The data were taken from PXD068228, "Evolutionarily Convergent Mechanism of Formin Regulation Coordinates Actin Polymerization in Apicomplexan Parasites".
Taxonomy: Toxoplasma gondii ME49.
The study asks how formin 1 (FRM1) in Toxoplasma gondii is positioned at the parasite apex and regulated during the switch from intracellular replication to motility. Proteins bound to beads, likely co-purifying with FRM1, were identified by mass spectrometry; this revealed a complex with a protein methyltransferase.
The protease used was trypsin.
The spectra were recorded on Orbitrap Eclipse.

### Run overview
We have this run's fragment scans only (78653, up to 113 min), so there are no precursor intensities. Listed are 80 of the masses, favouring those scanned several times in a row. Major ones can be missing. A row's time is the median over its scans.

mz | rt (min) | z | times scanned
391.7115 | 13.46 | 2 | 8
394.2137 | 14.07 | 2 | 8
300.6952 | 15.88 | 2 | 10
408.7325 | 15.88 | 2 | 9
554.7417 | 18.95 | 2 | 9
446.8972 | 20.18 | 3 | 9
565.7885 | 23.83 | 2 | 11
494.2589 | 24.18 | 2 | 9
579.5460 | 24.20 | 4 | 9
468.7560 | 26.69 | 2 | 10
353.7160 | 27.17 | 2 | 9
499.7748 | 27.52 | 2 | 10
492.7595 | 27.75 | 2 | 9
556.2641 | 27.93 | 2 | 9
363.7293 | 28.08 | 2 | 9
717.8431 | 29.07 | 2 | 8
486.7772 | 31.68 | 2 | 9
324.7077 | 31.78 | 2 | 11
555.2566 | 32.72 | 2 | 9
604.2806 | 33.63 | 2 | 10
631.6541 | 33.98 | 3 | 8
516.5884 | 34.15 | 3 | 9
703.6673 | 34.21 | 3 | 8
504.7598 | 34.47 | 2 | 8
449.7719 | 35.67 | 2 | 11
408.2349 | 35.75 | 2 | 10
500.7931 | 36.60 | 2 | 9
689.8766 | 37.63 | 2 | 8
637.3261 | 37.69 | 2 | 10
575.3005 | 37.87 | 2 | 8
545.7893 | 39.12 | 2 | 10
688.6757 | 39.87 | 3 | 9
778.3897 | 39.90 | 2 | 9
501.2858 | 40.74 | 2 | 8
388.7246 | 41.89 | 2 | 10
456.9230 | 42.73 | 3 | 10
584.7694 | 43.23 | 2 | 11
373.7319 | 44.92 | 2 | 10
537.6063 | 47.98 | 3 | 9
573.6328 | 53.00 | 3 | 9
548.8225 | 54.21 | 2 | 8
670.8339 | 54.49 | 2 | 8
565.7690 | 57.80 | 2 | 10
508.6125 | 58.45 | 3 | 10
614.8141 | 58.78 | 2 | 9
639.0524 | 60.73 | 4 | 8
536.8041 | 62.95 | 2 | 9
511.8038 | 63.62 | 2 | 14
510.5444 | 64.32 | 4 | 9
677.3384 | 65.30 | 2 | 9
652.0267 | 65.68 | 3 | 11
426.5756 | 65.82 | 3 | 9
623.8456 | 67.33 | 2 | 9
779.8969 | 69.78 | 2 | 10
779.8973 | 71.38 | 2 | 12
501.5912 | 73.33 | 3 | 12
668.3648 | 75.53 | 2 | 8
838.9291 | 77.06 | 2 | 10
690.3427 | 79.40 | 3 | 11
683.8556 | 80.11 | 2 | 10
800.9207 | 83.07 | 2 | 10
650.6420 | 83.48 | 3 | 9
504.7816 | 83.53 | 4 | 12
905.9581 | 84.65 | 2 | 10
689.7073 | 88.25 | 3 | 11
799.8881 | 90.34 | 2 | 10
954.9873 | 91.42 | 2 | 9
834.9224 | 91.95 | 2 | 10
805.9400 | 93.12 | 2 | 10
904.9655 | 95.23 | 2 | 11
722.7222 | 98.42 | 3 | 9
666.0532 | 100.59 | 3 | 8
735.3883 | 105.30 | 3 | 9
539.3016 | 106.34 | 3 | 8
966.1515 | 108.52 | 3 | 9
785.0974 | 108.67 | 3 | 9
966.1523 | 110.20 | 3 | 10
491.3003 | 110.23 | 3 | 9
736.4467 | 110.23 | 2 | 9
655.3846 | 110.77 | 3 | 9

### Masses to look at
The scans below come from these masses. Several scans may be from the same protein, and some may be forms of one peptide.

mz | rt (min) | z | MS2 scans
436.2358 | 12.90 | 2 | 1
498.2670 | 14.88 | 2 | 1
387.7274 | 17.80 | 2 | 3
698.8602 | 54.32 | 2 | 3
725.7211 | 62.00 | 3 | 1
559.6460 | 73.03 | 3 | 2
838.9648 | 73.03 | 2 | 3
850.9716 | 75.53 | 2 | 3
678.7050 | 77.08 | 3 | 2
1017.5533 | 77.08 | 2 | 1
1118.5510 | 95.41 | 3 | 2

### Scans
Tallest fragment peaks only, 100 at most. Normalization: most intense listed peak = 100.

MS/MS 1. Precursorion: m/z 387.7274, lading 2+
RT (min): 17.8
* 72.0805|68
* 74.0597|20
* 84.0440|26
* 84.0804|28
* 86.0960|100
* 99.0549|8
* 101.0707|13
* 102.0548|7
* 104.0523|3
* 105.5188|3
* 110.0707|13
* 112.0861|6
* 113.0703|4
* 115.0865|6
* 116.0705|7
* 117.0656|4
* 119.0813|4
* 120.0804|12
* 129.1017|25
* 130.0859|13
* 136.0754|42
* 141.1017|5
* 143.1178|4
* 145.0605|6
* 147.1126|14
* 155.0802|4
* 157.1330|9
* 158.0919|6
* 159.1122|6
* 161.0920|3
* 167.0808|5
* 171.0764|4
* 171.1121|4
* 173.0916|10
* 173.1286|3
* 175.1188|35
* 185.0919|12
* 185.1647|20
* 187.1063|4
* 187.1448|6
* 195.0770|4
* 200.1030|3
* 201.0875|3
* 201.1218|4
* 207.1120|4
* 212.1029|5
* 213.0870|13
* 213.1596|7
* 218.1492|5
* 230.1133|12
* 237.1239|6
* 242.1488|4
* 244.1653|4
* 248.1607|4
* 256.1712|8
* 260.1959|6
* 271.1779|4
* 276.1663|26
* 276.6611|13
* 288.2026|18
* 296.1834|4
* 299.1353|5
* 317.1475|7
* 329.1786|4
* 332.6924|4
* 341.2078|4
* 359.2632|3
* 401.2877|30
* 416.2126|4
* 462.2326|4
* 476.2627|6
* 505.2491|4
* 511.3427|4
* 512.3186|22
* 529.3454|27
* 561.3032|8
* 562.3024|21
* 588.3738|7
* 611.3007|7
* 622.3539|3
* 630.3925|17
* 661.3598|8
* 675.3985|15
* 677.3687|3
Interpreted peaks:
74.0597	imm T
84.0440	imm Q-NH3
86.0960	imm L/I
101.0707	imm Q
112.0861	imm R-NH3
117.0656	a2
145.0605	b2
158.0919	y1-NH3
175.1188	y1
271.1779	y2-NH3
288.2026	y2
299.1353	STQ-H2O internal
317.1475	STQ internal
401.2877	y3
512.3186	y4-NH3
529.3454	y4
630.3925	y5
Matches:
1. GSTQLLR, 98%

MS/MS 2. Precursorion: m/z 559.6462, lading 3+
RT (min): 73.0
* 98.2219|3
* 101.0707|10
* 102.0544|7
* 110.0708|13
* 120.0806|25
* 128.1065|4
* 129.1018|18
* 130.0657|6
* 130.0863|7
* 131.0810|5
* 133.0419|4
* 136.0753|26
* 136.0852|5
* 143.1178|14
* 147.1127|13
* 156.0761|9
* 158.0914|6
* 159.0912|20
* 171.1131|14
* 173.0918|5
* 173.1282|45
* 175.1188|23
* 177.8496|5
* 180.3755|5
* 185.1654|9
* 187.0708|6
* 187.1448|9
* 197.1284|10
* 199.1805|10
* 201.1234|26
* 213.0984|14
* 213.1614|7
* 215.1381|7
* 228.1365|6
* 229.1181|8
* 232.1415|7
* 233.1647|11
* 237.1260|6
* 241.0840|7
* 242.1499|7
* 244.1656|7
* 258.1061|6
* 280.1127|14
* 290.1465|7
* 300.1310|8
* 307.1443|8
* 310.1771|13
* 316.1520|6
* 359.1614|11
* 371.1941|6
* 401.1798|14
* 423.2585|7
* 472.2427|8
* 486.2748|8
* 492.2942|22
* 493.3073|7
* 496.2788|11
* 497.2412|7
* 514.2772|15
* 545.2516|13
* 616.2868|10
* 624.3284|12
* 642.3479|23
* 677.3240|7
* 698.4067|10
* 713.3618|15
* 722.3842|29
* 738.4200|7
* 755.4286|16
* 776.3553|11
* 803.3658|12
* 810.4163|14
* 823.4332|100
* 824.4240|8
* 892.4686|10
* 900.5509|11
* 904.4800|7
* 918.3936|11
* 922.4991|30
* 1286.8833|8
Interpreted peaks:
101.0707	imm Q
102.0544	imm E
129.1018	y1-H2O
130.0863	y1-NH3
136.0753	imm Y
143.1178	a2
147.1127	y1
171.1131	b2
300.1310	GNQ internal
310.1771	y2
371.1941	EQL internal
401.1798	TGNQ internal
423.2585	y3
472.2427	LTEQ internal
496.2788	b5-H2O
624.3284	b6-H2O
642.3479	b6
722.3842	y6
755.4286	b7
823.4332	y7
904.4800	y8-H2O
922.4991	y8
Matches:
1. VALTEQLVTGNQIYK, 99%

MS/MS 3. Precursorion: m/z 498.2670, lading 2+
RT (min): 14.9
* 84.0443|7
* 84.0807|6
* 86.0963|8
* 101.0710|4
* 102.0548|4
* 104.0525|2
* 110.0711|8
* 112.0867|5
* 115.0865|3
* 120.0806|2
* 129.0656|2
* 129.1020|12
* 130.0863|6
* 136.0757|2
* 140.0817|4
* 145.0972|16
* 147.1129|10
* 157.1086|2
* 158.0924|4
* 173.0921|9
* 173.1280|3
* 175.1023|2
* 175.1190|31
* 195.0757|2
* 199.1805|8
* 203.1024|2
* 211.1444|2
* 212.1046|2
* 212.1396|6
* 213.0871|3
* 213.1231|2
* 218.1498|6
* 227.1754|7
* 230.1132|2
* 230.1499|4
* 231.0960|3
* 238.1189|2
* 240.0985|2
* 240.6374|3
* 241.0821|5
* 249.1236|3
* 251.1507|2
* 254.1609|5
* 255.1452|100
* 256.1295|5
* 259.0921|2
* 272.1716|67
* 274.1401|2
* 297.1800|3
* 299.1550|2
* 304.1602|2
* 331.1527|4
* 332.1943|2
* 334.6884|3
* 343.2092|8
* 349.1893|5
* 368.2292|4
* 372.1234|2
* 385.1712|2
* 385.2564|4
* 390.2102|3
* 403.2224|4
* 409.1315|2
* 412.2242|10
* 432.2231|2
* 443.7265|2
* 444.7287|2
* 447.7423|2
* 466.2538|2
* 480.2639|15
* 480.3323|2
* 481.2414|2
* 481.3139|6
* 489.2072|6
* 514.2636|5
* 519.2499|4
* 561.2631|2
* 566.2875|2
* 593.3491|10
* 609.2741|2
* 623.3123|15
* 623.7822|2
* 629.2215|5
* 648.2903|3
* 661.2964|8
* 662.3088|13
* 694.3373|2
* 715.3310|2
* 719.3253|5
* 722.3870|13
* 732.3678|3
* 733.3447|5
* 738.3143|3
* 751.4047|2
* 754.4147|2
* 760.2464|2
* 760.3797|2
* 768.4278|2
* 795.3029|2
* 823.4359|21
Interpreted peaks:
84.0443	imm E-H2O
86.0963	imm L/I
102.0548	imm E
110.0711	imm H
112.0867	imm R-NH3
145.0972	a2
157.1086	y1-H2O
158.0924	y1-NH3
173.0921	b2
175.1190	y1
203.1024	TE-CO internal
213.0871	TE-H2O internal
231.0960	TE internal
240.6374	y4++
251.1507	LH internal
254.1609	y2-H2O
255.1452	y2-NH3
256.1295	b3-H2O
272.1716	y2
274.1401	b3
297.1800	y5++
343.2092	y3
385.1712	b4-H2O
403.2224	y7-H2O++
412.2242	y7++
447.7423	y8++
480.2639	y4
481.2414	TELH internal
593.3491	y5
722.3870	y6
823.4359	y7
Matches:
1. TATELHAPR, 99%

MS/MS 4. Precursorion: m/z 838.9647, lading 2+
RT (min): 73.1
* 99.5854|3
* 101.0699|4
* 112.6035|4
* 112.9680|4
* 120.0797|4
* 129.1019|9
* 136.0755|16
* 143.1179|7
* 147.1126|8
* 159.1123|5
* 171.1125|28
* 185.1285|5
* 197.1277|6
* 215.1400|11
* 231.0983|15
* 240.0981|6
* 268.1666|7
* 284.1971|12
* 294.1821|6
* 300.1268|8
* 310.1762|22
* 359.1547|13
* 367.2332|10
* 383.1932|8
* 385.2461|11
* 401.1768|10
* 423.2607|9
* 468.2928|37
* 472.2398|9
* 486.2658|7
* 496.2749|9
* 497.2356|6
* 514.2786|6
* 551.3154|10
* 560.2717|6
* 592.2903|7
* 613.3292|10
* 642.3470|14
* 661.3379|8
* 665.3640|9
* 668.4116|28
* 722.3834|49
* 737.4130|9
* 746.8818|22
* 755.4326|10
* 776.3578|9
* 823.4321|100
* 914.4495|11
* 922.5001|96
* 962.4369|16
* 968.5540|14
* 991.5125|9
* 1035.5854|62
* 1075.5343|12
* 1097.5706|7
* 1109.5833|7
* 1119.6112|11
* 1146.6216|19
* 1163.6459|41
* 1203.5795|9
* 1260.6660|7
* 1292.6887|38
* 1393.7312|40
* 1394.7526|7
Same neutral mass as scan 2, in a different charge state and at about the same time. Recurring here: scan 2's b6, b7, y1, y2, y3, y6, y7 and y8.
Interpreted peaks:
101.0699	imm Q
129.1019	y1-H2O
136.0755	imm Y
143.1179	a2
147.1126	y1
171.1125	b2
185.1285	AL internal
197.1277	LT-H2O internal
215.1400	LT internal
231.0983	TE internal
284.1971	b3
310.1762	y2
359.1547	TEQ internal
367.2332	b4-H2O
385.2461	b4
401.1768	TGNQ internal
423.2607	y3
472.2398	LTEQ internal
496.2749	b5-H2O
551.3154	y4
642.3470	b6
665.3640	y5
722.3834	y6
737.4130	b7-H2O
755.4326	b7
823.4321	y7
922.5001	y8
1035.5854	y9
1109.5833	b11-NH3
1146.6216	y10-NH3
1163.6459	y10
1292.6887	y11
1393.7312	y12
Matches:
1. VALTEQLVTGNQIYK, 99%
Likely interfering peptide: SAYTSGQVTEC(cam)AYESNVSLPPVR [z=3] - y4 468.2928, y6 668.4116, y9 968.5540, y11 1260.6660

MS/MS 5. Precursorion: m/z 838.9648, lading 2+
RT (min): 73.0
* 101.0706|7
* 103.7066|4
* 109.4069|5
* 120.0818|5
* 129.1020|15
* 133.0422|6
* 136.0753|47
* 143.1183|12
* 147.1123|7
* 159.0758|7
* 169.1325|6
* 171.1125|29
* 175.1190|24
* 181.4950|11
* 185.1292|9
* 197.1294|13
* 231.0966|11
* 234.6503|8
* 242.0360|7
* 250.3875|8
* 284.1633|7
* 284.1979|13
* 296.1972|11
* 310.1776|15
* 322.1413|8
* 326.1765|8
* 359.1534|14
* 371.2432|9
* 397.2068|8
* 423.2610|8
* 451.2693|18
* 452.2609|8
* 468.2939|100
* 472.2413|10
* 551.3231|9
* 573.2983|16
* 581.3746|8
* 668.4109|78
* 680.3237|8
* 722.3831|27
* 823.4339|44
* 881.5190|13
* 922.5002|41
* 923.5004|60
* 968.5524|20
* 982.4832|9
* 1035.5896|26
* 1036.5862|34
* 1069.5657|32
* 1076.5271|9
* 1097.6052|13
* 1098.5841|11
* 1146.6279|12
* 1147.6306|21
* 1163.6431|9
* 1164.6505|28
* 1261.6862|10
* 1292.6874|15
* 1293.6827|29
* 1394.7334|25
The same precursor as scan 4 and at about the same time. The peaks in common include that scan's y3, y4, y6, y7, y8, y9, y10 and y11.
Interpreted peaks:
101.0706	imm Q
129.1020	y1-H2O
136.0753	imm Y
143.1183	a2
147.1123	y1
171.1125	b2
284.1979	b3
310.1776	y2
423.2610	y3
472.2413	LTEQ internal
551.3231	y4
722.3831	y6
823.4339	y7
922.5002	y8
1035.5896	y9
1036.5862	y9 isotope
1146.6279	y10-NH3
1163.6431	y10
1292.6874	y11
Matches:
1. VALTEQLVTGNQIYK, 99%
Likely interfering peptide: SAYTSGQVTEC(cam)AYESNVSLPPVR [z=3] - b2 159.0758, y1 175.1190, b3 322.1413, y3 371.2432, y4 468.2939, y5 581.3746, y6 668.4109, y8 881.5190, y9 968.5524

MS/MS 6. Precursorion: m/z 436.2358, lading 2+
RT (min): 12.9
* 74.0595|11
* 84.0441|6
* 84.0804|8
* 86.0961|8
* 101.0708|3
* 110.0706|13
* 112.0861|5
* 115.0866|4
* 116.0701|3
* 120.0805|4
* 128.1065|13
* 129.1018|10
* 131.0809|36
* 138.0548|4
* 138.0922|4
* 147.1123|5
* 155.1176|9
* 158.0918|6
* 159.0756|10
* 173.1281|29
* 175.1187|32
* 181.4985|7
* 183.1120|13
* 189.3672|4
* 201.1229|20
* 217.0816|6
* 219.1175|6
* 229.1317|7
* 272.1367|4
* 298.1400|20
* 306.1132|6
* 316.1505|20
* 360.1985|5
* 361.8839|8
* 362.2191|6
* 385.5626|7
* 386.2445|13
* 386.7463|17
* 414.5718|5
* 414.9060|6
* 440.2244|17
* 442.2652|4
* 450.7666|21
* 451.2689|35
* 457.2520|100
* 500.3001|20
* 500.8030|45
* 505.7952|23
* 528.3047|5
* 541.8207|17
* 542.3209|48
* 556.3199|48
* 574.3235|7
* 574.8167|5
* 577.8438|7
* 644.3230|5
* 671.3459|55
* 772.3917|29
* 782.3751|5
Interpreted peaks:
74.0595	imm T
112.0861	imm R-NH3
158.0918	y1-NH3
173.1281	a2
175.1187	y1
183.1120	b2-H2O
201.1229	b2
217.0816	TD internal
229.1317	y4++
272.1367	y2-NH3
298.1400	b3-H2O
316.1505	b3
360.1985	y3
440.2244	y4-NH3
457.2520	y4
556.3199	y5
671.3459	y6
772.3917	y7
Matches:
1. VTDVPANR, 99%

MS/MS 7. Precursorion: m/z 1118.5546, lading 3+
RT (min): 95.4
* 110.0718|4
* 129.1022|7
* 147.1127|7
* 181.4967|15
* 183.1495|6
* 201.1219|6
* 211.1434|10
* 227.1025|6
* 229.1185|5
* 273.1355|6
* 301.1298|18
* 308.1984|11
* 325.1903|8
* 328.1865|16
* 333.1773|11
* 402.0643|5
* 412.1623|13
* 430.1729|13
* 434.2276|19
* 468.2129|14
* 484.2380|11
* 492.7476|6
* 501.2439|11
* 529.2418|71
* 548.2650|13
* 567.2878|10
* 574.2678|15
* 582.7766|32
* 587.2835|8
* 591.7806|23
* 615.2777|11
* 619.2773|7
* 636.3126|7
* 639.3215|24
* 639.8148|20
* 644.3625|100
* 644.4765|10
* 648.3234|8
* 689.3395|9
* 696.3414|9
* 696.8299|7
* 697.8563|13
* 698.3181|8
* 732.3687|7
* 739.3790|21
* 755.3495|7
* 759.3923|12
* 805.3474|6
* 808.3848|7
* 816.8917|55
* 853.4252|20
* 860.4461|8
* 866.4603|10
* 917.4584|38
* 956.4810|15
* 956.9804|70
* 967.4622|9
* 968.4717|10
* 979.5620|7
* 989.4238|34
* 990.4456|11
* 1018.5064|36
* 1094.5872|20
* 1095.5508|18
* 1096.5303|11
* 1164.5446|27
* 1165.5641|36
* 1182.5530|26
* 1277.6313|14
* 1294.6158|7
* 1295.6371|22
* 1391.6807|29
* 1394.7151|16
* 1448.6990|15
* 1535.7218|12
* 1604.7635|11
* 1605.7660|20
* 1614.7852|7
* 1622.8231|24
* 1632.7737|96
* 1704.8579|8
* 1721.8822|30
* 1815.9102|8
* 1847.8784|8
Interpreted peaks:
110.0718	imm H
129.1022	y1-H2O
147.1127	y1
183.1495	PL-CO internal
201.1219	SI internal
211.1434	PL internal
227.1025	PE internal
229.1185	EV internal
273.1355	a2
301.1298	b2
325.1903	PLN internal
328.1865	VLD internal
333.1773	y3
412.1623	b3-H2O
430.1729	b3
434.2276	y4
468.2129	PSGPE internal
484.2380	b8++
501.2439	y10-NH3++
529.2418	b4
548.2650	b9++
567.2878	PLNNQ internal
582.7766	b10-H2O++
591.7806	b10++
615.2777	PSGPEF internal
639.3215	b11-H2O++
639.8148	b11-NH3++
644.3625	y6
648.3234	b11++
689.3395	b12-NH3++
696.3414	y13++
697.8563	b12++
739.3790	b6
759.3923	y7
808.3848	y16-NH3++
816.8917	y16++
853.4252	b7
860.4461	y8
917.4584	y9
967.4622	b8
968.4717	b8 isotope
1018.5064	y10
1164.5446	b10-H2O
1165.5641	y11
1182.5530	b10
1277.6313	b11-H2O
1294.6158	y12
1295.6371	b11
1391.6807	y13
1394.7151	b12
1448.6990	y14
1535.7218	y15
1614.7852	y16-H2O
1622.8231	b14
1632.7737	y16
1704.8579	b15-NH3
1721.8822	b15
Matches:
1. HYEVPLNNQSIVLDVPSGPEFTGTDPLTGEK, 99%

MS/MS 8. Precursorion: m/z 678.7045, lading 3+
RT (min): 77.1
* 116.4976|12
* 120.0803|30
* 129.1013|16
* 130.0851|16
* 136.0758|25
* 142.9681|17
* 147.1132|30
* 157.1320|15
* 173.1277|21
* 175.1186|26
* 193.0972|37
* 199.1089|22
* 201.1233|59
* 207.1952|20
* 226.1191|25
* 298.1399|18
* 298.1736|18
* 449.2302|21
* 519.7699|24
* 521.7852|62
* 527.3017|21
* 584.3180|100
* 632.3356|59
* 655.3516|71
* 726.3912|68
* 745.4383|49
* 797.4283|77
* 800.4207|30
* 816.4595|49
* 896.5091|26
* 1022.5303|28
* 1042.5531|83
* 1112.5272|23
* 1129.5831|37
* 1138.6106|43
Interpreted peaks:
157.1320	a2
175.1186	y1
226.1191	GAP internal
527.3017	y5
584.3180	y6
655.3516	y7
726.3912	y8
797.4283	y9
800.4207	b9
896.5091	y10
1138.6106	b13
Matches:
1. LASLATDGAPLGAVAAAGSPAPR, 90%

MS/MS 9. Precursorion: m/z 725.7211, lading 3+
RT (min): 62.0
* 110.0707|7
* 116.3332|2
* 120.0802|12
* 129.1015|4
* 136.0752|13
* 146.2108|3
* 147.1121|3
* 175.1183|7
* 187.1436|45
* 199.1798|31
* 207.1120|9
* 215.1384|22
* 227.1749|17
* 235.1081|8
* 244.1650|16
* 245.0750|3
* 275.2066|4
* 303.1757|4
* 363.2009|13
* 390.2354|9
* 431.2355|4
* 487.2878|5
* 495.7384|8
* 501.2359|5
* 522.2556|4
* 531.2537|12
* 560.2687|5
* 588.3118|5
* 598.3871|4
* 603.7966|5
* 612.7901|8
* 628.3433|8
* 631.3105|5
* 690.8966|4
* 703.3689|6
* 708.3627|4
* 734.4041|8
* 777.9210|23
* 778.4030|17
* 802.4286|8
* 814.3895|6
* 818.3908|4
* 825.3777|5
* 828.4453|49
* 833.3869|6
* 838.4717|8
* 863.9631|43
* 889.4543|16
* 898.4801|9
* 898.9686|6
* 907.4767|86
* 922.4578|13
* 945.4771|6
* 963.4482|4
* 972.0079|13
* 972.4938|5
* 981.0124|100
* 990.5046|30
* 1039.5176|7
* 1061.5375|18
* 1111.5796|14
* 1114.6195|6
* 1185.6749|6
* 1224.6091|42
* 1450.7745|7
Interpreted peaks:
120.0802	imm F
175.1183	y1
187.1436	a2
207.1120	FS-CO internal
215.1384	b2
235.1081	FS internal
431.2355	b4-H2O
588.3118	y5
690.8966	y12++
708.3627	b7
734.4041	y13++
777.9210	y14++
828.4453	y15++
863.9631	y16++
898.4801	y17-H2O++
898.9686	y17-NH3++
907.4767	y17++
972.0079	y18-H2O++
972.4938	y18-NH3++
981.0124	y18++
1111.5796	y10
1450.7745	y13-NH3
Matches:
1. TLFSATSSIRPGQLQQSPTR, 99%

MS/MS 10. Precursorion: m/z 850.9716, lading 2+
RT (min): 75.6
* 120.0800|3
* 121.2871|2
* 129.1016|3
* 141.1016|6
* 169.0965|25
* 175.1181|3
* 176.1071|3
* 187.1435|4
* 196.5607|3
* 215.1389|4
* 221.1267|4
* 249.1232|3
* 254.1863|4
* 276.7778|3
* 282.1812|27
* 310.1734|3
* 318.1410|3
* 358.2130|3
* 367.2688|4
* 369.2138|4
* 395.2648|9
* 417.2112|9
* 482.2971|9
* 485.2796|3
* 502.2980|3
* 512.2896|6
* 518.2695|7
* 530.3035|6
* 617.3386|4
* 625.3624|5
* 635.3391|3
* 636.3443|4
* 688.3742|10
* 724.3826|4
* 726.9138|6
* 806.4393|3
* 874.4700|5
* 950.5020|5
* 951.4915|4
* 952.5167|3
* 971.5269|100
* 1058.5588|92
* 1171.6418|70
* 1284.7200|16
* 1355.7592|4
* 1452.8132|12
Interpreted peaks:
120.0800	imm F
141.1016	PA-CO internal
169.0965	PA internal
175.1181	y1
221.1267	a2
249.1232	b2
282.1812	PAI internal
395.2648	PAIL internal
417.2112	b4
482.2971	PAILS internal
512.2896	b5-H2O
518.2695	y4
530.3035	b5
617.3386	y5
625.3624	b6-H2O
688.3742	y6
726.9138	y14++
874.4700	y8
971.5269	y9
1058.5588	y10
1171.6418	y11
1284.7200	y12
1355.7592	y13
1452.8132	y14
Matches:
1. FTPAILSPSVAVSQQR, 99%

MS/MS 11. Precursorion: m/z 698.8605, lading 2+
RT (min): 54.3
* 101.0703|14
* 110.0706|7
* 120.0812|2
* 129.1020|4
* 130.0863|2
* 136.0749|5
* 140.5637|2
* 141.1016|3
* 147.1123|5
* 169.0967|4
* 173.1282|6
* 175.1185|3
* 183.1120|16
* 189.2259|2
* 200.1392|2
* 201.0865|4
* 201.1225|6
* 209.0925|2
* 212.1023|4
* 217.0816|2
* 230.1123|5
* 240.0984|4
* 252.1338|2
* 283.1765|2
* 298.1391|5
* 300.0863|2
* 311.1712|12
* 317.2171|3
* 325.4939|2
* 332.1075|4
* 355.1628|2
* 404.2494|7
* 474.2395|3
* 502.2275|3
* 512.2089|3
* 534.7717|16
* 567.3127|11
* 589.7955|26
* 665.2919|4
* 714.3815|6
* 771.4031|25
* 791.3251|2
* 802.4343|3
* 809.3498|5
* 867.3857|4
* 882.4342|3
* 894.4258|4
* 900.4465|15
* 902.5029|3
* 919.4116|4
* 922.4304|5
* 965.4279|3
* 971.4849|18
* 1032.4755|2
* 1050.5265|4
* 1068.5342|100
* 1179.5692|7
Interpreted peaks:
101.0703	imm Q
120.0812	imm F
129.1020	y1-H2O
130.0863	y1-NH3
136.0749	imm Y
141.1016	PA-CO internal
147.1123	y1
169.0967	PA internal
173.1282	a2
183.1120	b2-H2O
201.0865	AE internal
201.1225	b2
212.1023	TQ-H2O internal
230.1123	TQ internal
298.1391	PAE internal
311.1712	b3-H2O
317.2171	y3
355.1628	PAEG internal
404.2494	y4
502.2275	PAEGF internal
534.7717	y10++
567.3127	y5
589.7955	y11-H2O++
665.2919	PAEGFY internal
714.3815	y6
771.4031	y7
882.4342	y8-H2O
900.4465	y8
971.4849	y9
1050.5265	y10-H2O
1068.5342	y10
1179.5692	y11-NH3
Matches:
1. VTQPAEGFYSGIK, 99%

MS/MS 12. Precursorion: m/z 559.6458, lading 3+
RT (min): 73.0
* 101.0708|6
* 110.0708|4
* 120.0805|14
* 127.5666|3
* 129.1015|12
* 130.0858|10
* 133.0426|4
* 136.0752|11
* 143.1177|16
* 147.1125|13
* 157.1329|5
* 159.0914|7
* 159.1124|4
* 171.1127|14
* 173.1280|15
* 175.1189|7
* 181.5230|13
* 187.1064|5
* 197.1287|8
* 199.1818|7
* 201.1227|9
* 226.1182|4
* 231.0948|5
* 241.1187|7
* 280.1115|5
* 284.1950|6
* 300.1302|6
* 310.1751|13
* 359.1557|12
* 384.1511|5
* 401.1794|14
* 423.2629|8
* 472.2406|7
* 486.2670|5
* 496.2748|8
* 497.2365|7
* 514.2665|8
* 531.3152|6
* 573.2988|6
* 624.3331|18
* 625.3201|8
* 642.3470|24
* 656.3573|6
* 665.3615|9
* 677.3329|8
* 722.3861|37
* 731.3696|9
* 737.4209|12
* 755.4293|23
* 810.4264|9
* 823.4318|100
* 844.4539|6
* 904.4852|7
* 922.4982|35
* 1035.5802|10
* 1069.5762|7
The same neutral mass as scan 5, at another charge and at about the same time. The peaks in common include scan 5's b3, y1, y2, y3, y6, y7, y8 and y9.
Interpreted peaks:
101.0708	imm Q
129.1015	y1-H2O
130.0858	y1-NH3
136.0752	imm Y
143.1177	a2
147.1125	y1
171.1127	b2
173.1280	VT-CO internal
201.1227	VT internal
284.1950	b3
300.1302	GNQ internal
310.1751	y2
359.1557	TEQ internal
401.1794	TGNQ internal
423.2629	y3
472.2406	LTEQ internal
496.2748	b5-H2O
624.3331	b6-H2O
625.3201	b6-NH3
642.3470	b6
665.3615	y5
722.3861	y6
737.4209	b7-H2O
755.4293	b7
823.4318	y7
904.4852	y8-H2O
922.4982	y8
1035.5802	y9
Matches:
1. VALTEQLVTGNQIYK, 99%

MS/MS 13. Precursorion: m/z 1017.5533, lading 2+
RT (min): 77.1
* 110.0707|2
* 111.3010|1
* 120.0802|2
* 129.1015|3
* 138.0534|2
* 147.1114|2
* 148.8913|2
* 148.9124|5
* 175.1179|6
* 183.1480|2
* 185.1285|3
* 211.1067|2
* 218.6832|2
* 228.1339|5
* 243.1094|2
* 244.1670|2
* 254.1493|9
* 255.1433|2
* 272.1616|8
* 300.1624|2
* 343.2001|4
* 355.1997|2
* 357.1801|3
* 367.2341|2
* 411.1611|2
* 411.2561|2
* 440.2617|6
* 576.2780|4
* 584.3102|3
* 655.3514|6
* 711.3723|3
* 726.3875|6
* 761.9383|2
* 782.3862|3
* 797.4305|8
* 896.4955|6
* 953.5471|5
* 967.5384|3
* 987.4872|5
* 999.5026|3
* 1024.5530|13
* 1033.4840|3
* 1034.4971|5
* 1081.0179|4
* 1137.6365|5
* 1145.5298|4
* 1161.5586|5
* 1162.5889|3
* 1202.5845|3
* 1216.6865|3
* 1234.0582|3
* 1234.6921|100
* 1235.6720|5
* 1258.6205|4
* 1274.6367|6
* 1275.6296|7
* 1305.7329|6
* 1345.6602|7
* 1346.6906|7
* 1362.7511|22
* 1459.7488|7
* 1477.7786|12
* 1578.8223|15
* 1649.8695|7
Same neutral mass as scan 8, at another charge and at about the same time. Shared peaks include that scan's y1, y6, y7, y8, y9 and y10.
Interpreted peaks:
175.1179	y1
185.1285	b2
228.1339	GAV internal
244.1670	a3
254.1493	b3-H2O
255.1433	y2-NH3
272.1616	b3
343.2001	ASLA internal
367.2341	b4-H2O
440.2617	y4
584.3102	y6
655.3514	y7
711.3723	b8-H2O
726.3875	y8
797.4305	y9
896.4955	y10
967.5384	y11
1024.5530	y12
1137.6365	y13
1216.6865	y14-H2O
1234.6921	y14
1305.7329	y15
1362.7511	y16
1477.7786	y17
1578.8223	y18
1649.8695	y19
Matches:
1. LASLATDGAPLGAVAAAGSPAPR, 99%

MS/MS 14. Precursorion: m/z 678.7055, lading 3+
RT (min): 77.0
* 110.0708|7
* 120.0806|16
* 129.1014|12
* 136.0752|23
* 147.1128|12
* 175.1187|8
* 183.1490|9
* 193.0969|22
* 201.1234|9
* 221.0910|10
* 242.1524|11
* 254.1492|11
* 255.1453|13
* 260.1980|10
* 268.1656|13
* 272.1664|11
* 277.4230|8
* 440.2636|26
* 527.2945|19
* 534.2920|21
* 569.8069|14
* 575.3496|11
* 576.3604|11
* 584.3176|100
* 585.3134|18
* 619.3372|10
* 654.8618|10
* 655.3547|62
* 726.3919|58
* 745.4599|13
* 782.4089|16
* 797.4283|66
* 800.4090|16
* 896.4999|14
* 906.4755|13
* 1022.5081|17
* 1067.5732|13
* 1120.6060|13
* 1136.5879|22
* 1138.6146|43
The same neutral mass as scan 13, at another charge and at about the same time. Recurring here: scan 13's y1, y4, y6, y7, y8, y9 and y10.
Interpreted peaks:
175.1187	y1
201.1234	SL internal
242.1524	LGA internal
254.1492	b3-H2O
255.1453	y2-NH3
268.1656	PLG internal
440.2636	y4
527.2945	y5
584.3176	y6
655.3547	y7
726.3919	y8
782.4089	b9-H2O
797.4283	y9
800.4090	b9
896.4999	y10
1067.5732	b12
1120.6060	b13-H2O
1138.6146	b13
Matches:
1. LASLATDGAPLGAVAAAGSPAPR, 99%

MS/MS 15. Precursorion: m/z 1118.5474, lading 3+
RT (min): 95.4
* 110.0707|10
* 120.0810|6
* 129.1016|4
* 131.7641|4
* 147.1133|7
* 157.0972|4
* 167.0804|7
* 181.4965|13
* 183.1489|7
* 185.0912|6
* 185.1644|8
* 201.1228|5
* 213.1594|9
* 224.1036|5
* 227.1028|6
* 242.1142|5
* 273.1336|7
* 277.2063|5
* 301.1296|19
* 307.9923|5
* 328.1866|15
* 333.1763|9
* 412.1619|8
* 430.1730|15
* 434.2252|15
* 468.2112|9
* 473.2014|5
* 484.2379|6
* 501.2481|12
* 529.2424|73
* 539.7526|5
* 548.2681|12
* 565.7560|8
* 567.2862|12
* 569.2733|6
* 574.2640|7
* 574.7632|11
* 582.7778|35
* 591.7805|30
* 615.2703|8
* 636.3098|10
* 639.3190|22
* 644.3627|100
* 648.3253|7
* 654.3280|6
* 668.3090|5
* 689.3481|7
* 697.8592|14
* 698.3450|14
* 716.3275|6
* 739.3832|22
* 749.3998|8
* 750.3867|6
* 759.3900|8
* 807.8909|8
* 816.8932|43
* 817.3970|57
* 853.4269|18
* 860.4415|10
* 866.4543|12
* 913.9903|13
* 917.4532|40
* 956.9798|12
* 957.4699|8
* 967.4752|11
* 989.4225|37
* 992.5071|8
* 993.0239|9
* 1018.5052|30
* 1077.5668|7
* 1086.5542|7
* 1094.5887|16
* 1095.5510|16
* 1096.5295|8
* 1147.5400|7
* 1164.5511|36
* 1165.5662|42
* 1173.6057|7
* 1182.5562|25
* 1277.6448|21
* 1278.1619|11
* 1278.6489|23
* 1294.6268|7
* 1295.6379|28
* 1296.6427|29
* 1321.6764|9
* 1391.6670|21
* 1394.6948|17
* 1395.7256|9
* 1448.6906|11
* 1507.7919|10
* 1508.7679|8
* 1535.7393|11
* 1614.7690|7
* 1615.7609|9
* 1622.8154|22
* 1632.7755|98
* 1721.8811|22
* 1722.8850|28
The same precursor as scan 7 and at about the same time. Shared peaks include that scan's y10, y11, y12, y13, y14, y15, y16 and y16++.
Interpreted peaks:
110.0707	imm H
120.0810	imm F
129.1016	y1-H2O
147.1133	y1
157.0972	PS-CO internal
167.0804	PS-H2O internal
185.0912	PS internal
185.1644	IV-CO internal
201.1228	SI internal
213.1594	IV internal
224.1036	PSG-H2O internal
227.1028	PE internal
242.1142	PSG internal
273.1336	a2
301.1296	b2
328.1866	VLD internal
333.1763	y3
412.1619	b3-H2O
430.1730	b3
434.2252	y4
468.2112	PSGPE internal
484.2379	b8++
501.2481	y10-NH3++
529.2424	b4
539.7526	b9-NH3++
548.2681	b9++
567.2862	PLNNQ internal
582.7778	b10-H2O++
591.7805	b10++
639.3190	b11-H2O++
644.3627	y6
648.3253	b11++
689.3481	b12-NH3++
697.8592	b12++
716.3275	y14-NH3++
739.3832	b6
759.3900	y7
807.8909	y16-H2O++
816.8932	y16++
817.3970	y16++ isotope
853.4269	b7
860.4415	y8
917.4532	y9
967.4752	b8
1018.5052	y10
1077.5668	y21-H2O++
1086.5542	y21++
1164.5511	b10-H2O
1165.5662	y11
1182.5562	b10
1277.6448	b11-H2O
1278.6489	b11-H2O isotope
1294.6268	y12
1295.6379	b11
1296.6427	b11 isotope
1391.6670	y13
1394.6948	b12
1448.6906	y14
1507.7919	b13
1535.7393	y15
1614.7690	y16-H2O
1615.7609	y16-NH3
1622.8154	b14
1632.7755	y16
1721.8811	b15
1722.8850	b15 isotope
Matches:
1. HYEVPLNNQSIVLDVPSGPEFTGTDPLTGEK, 90%

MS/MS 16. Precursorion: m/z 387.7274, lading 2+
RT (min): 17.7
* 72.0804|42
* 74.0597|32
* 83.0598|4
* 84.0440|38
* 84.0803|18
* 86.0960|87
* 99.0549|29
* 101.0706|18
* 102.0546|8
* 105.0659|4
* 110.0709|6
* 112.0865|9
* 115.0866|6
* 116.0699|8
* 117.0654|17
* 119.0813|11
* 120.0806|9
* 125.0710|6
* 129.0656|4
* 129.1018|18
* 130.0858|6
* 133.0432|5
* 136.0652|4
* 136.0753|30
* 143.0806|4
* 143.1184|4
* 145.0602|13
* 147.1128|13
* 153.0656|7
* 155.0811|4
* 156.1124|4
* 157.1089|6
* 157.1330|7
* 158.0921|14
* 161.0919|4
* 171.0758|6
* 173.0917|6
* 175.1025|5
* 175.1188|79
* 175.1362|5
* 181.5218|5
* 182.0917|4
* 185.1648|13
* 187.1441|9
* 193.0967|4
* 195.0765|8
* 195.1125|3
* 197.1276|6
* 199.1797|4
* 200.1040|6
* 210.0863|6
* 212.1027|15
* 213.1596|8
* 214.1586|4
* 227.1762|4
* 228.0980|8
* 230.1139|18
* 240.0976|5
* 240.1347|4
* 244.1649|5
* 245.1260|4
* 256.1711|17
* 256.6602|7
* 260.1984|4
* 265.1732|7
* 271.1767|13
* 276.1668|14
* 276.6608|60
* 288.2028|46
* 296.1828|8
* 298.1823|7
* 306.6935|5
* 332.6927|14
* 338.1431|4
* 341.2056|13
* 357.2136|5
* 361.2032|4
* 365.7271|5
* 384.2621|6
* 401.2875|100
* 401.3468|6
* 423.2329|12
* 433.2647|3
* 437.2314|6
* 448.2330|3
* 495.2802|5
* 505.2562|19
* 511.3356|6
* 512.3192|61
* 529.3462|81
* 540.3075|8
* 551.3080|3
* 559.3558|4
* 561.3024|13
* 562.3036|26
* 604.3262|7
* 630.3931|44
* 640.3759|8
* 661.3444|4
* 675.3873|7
The same precursor as scan 1 and at about the same time. The peaks in common include scan 1's b2, y1, y2, y3, y4 and y5.
Interpreted peaks:
74.0597	imm T
84.0440	imm Q-NH3
86.0960	imm L/I
101.0706	imm Q
112.0865	imm R-NH3
117.0654	a2
145.0602	b2
157.1089	y1-H2O
158.0921	y1-NH3
175.1188	y1
199.1797	LL-CO internal
212.1027	TQ-H2O internal
227.1762	LL internal
228.0980	b3-H2O
230.1139	TQ internal
256.6602	y4-NH3++
265.1732	y4++
271.1767	y2-NH3
288.2028	y2
306.6935	y5-H2O++
384.2621	y3-NH3
401.2875	y3
511.3356	y4-H2O
512.3192	y4-NH3
529.3462	y4
630.3931	y5
Matches:
1. GSTQLLR, 99%

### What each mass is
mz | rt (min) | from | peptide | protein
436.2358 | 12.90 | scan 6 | VTDVPANR | Uncharacterized protein (S8GEJ3)
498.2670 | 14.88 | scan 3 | TATELHAPR | Uncharacterized protein (S8GEJ3)
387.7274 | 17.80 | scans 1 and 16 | GSTQLLR | Uncharacterized protein (S8GEJ3)
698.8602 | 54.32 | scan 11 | VTQPAEGFYSGIK | Uncharacterized protein (S8GEJ3)
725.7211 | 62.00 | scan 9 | TLFSATSSIRPGQLQQSPTR | Uncharacterized protein (S8GEJ3)
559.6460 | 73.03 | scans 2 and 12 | VALTEQLVTGNQIYK | Uncharacterized protein (S8GEJ3)
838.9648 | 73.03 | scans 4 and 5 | VALTEQLVTGNQIYK | Uncharacterized protein (S8GEJ3)
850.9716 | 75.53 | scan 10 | FTPAILSPSVAVSQQR | Uncharacterized protein (S8GEJ3)
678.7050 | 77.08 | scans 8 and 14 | LASLATDGAPLGAVAAAGSPAPR | Uncharacterized protein (S8GEJ3)
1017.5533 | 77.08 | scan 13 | LASLATDGAPLGAVAAAGSPAPR | Uncharacterized protein (S8GEJ3)
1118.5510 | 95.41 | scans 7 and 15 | HYEVPLNNQSIVLDVPSGPEFTGTDPLTGEK | Uncharacterized protein (S8GEJ3)

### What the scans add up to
- Scans 1, 2, 3, 4, 5, 6, 7, 8, 9, 10, 11, 12, 13, 14, 15 and 16: 9 peptides of Uncharacterized protein (TGME49_212090, S8GEJ3). These scans cover residues 45-87, 97-105, 111-126, 138-145, 176-219 and 228-249 of its 632 residues.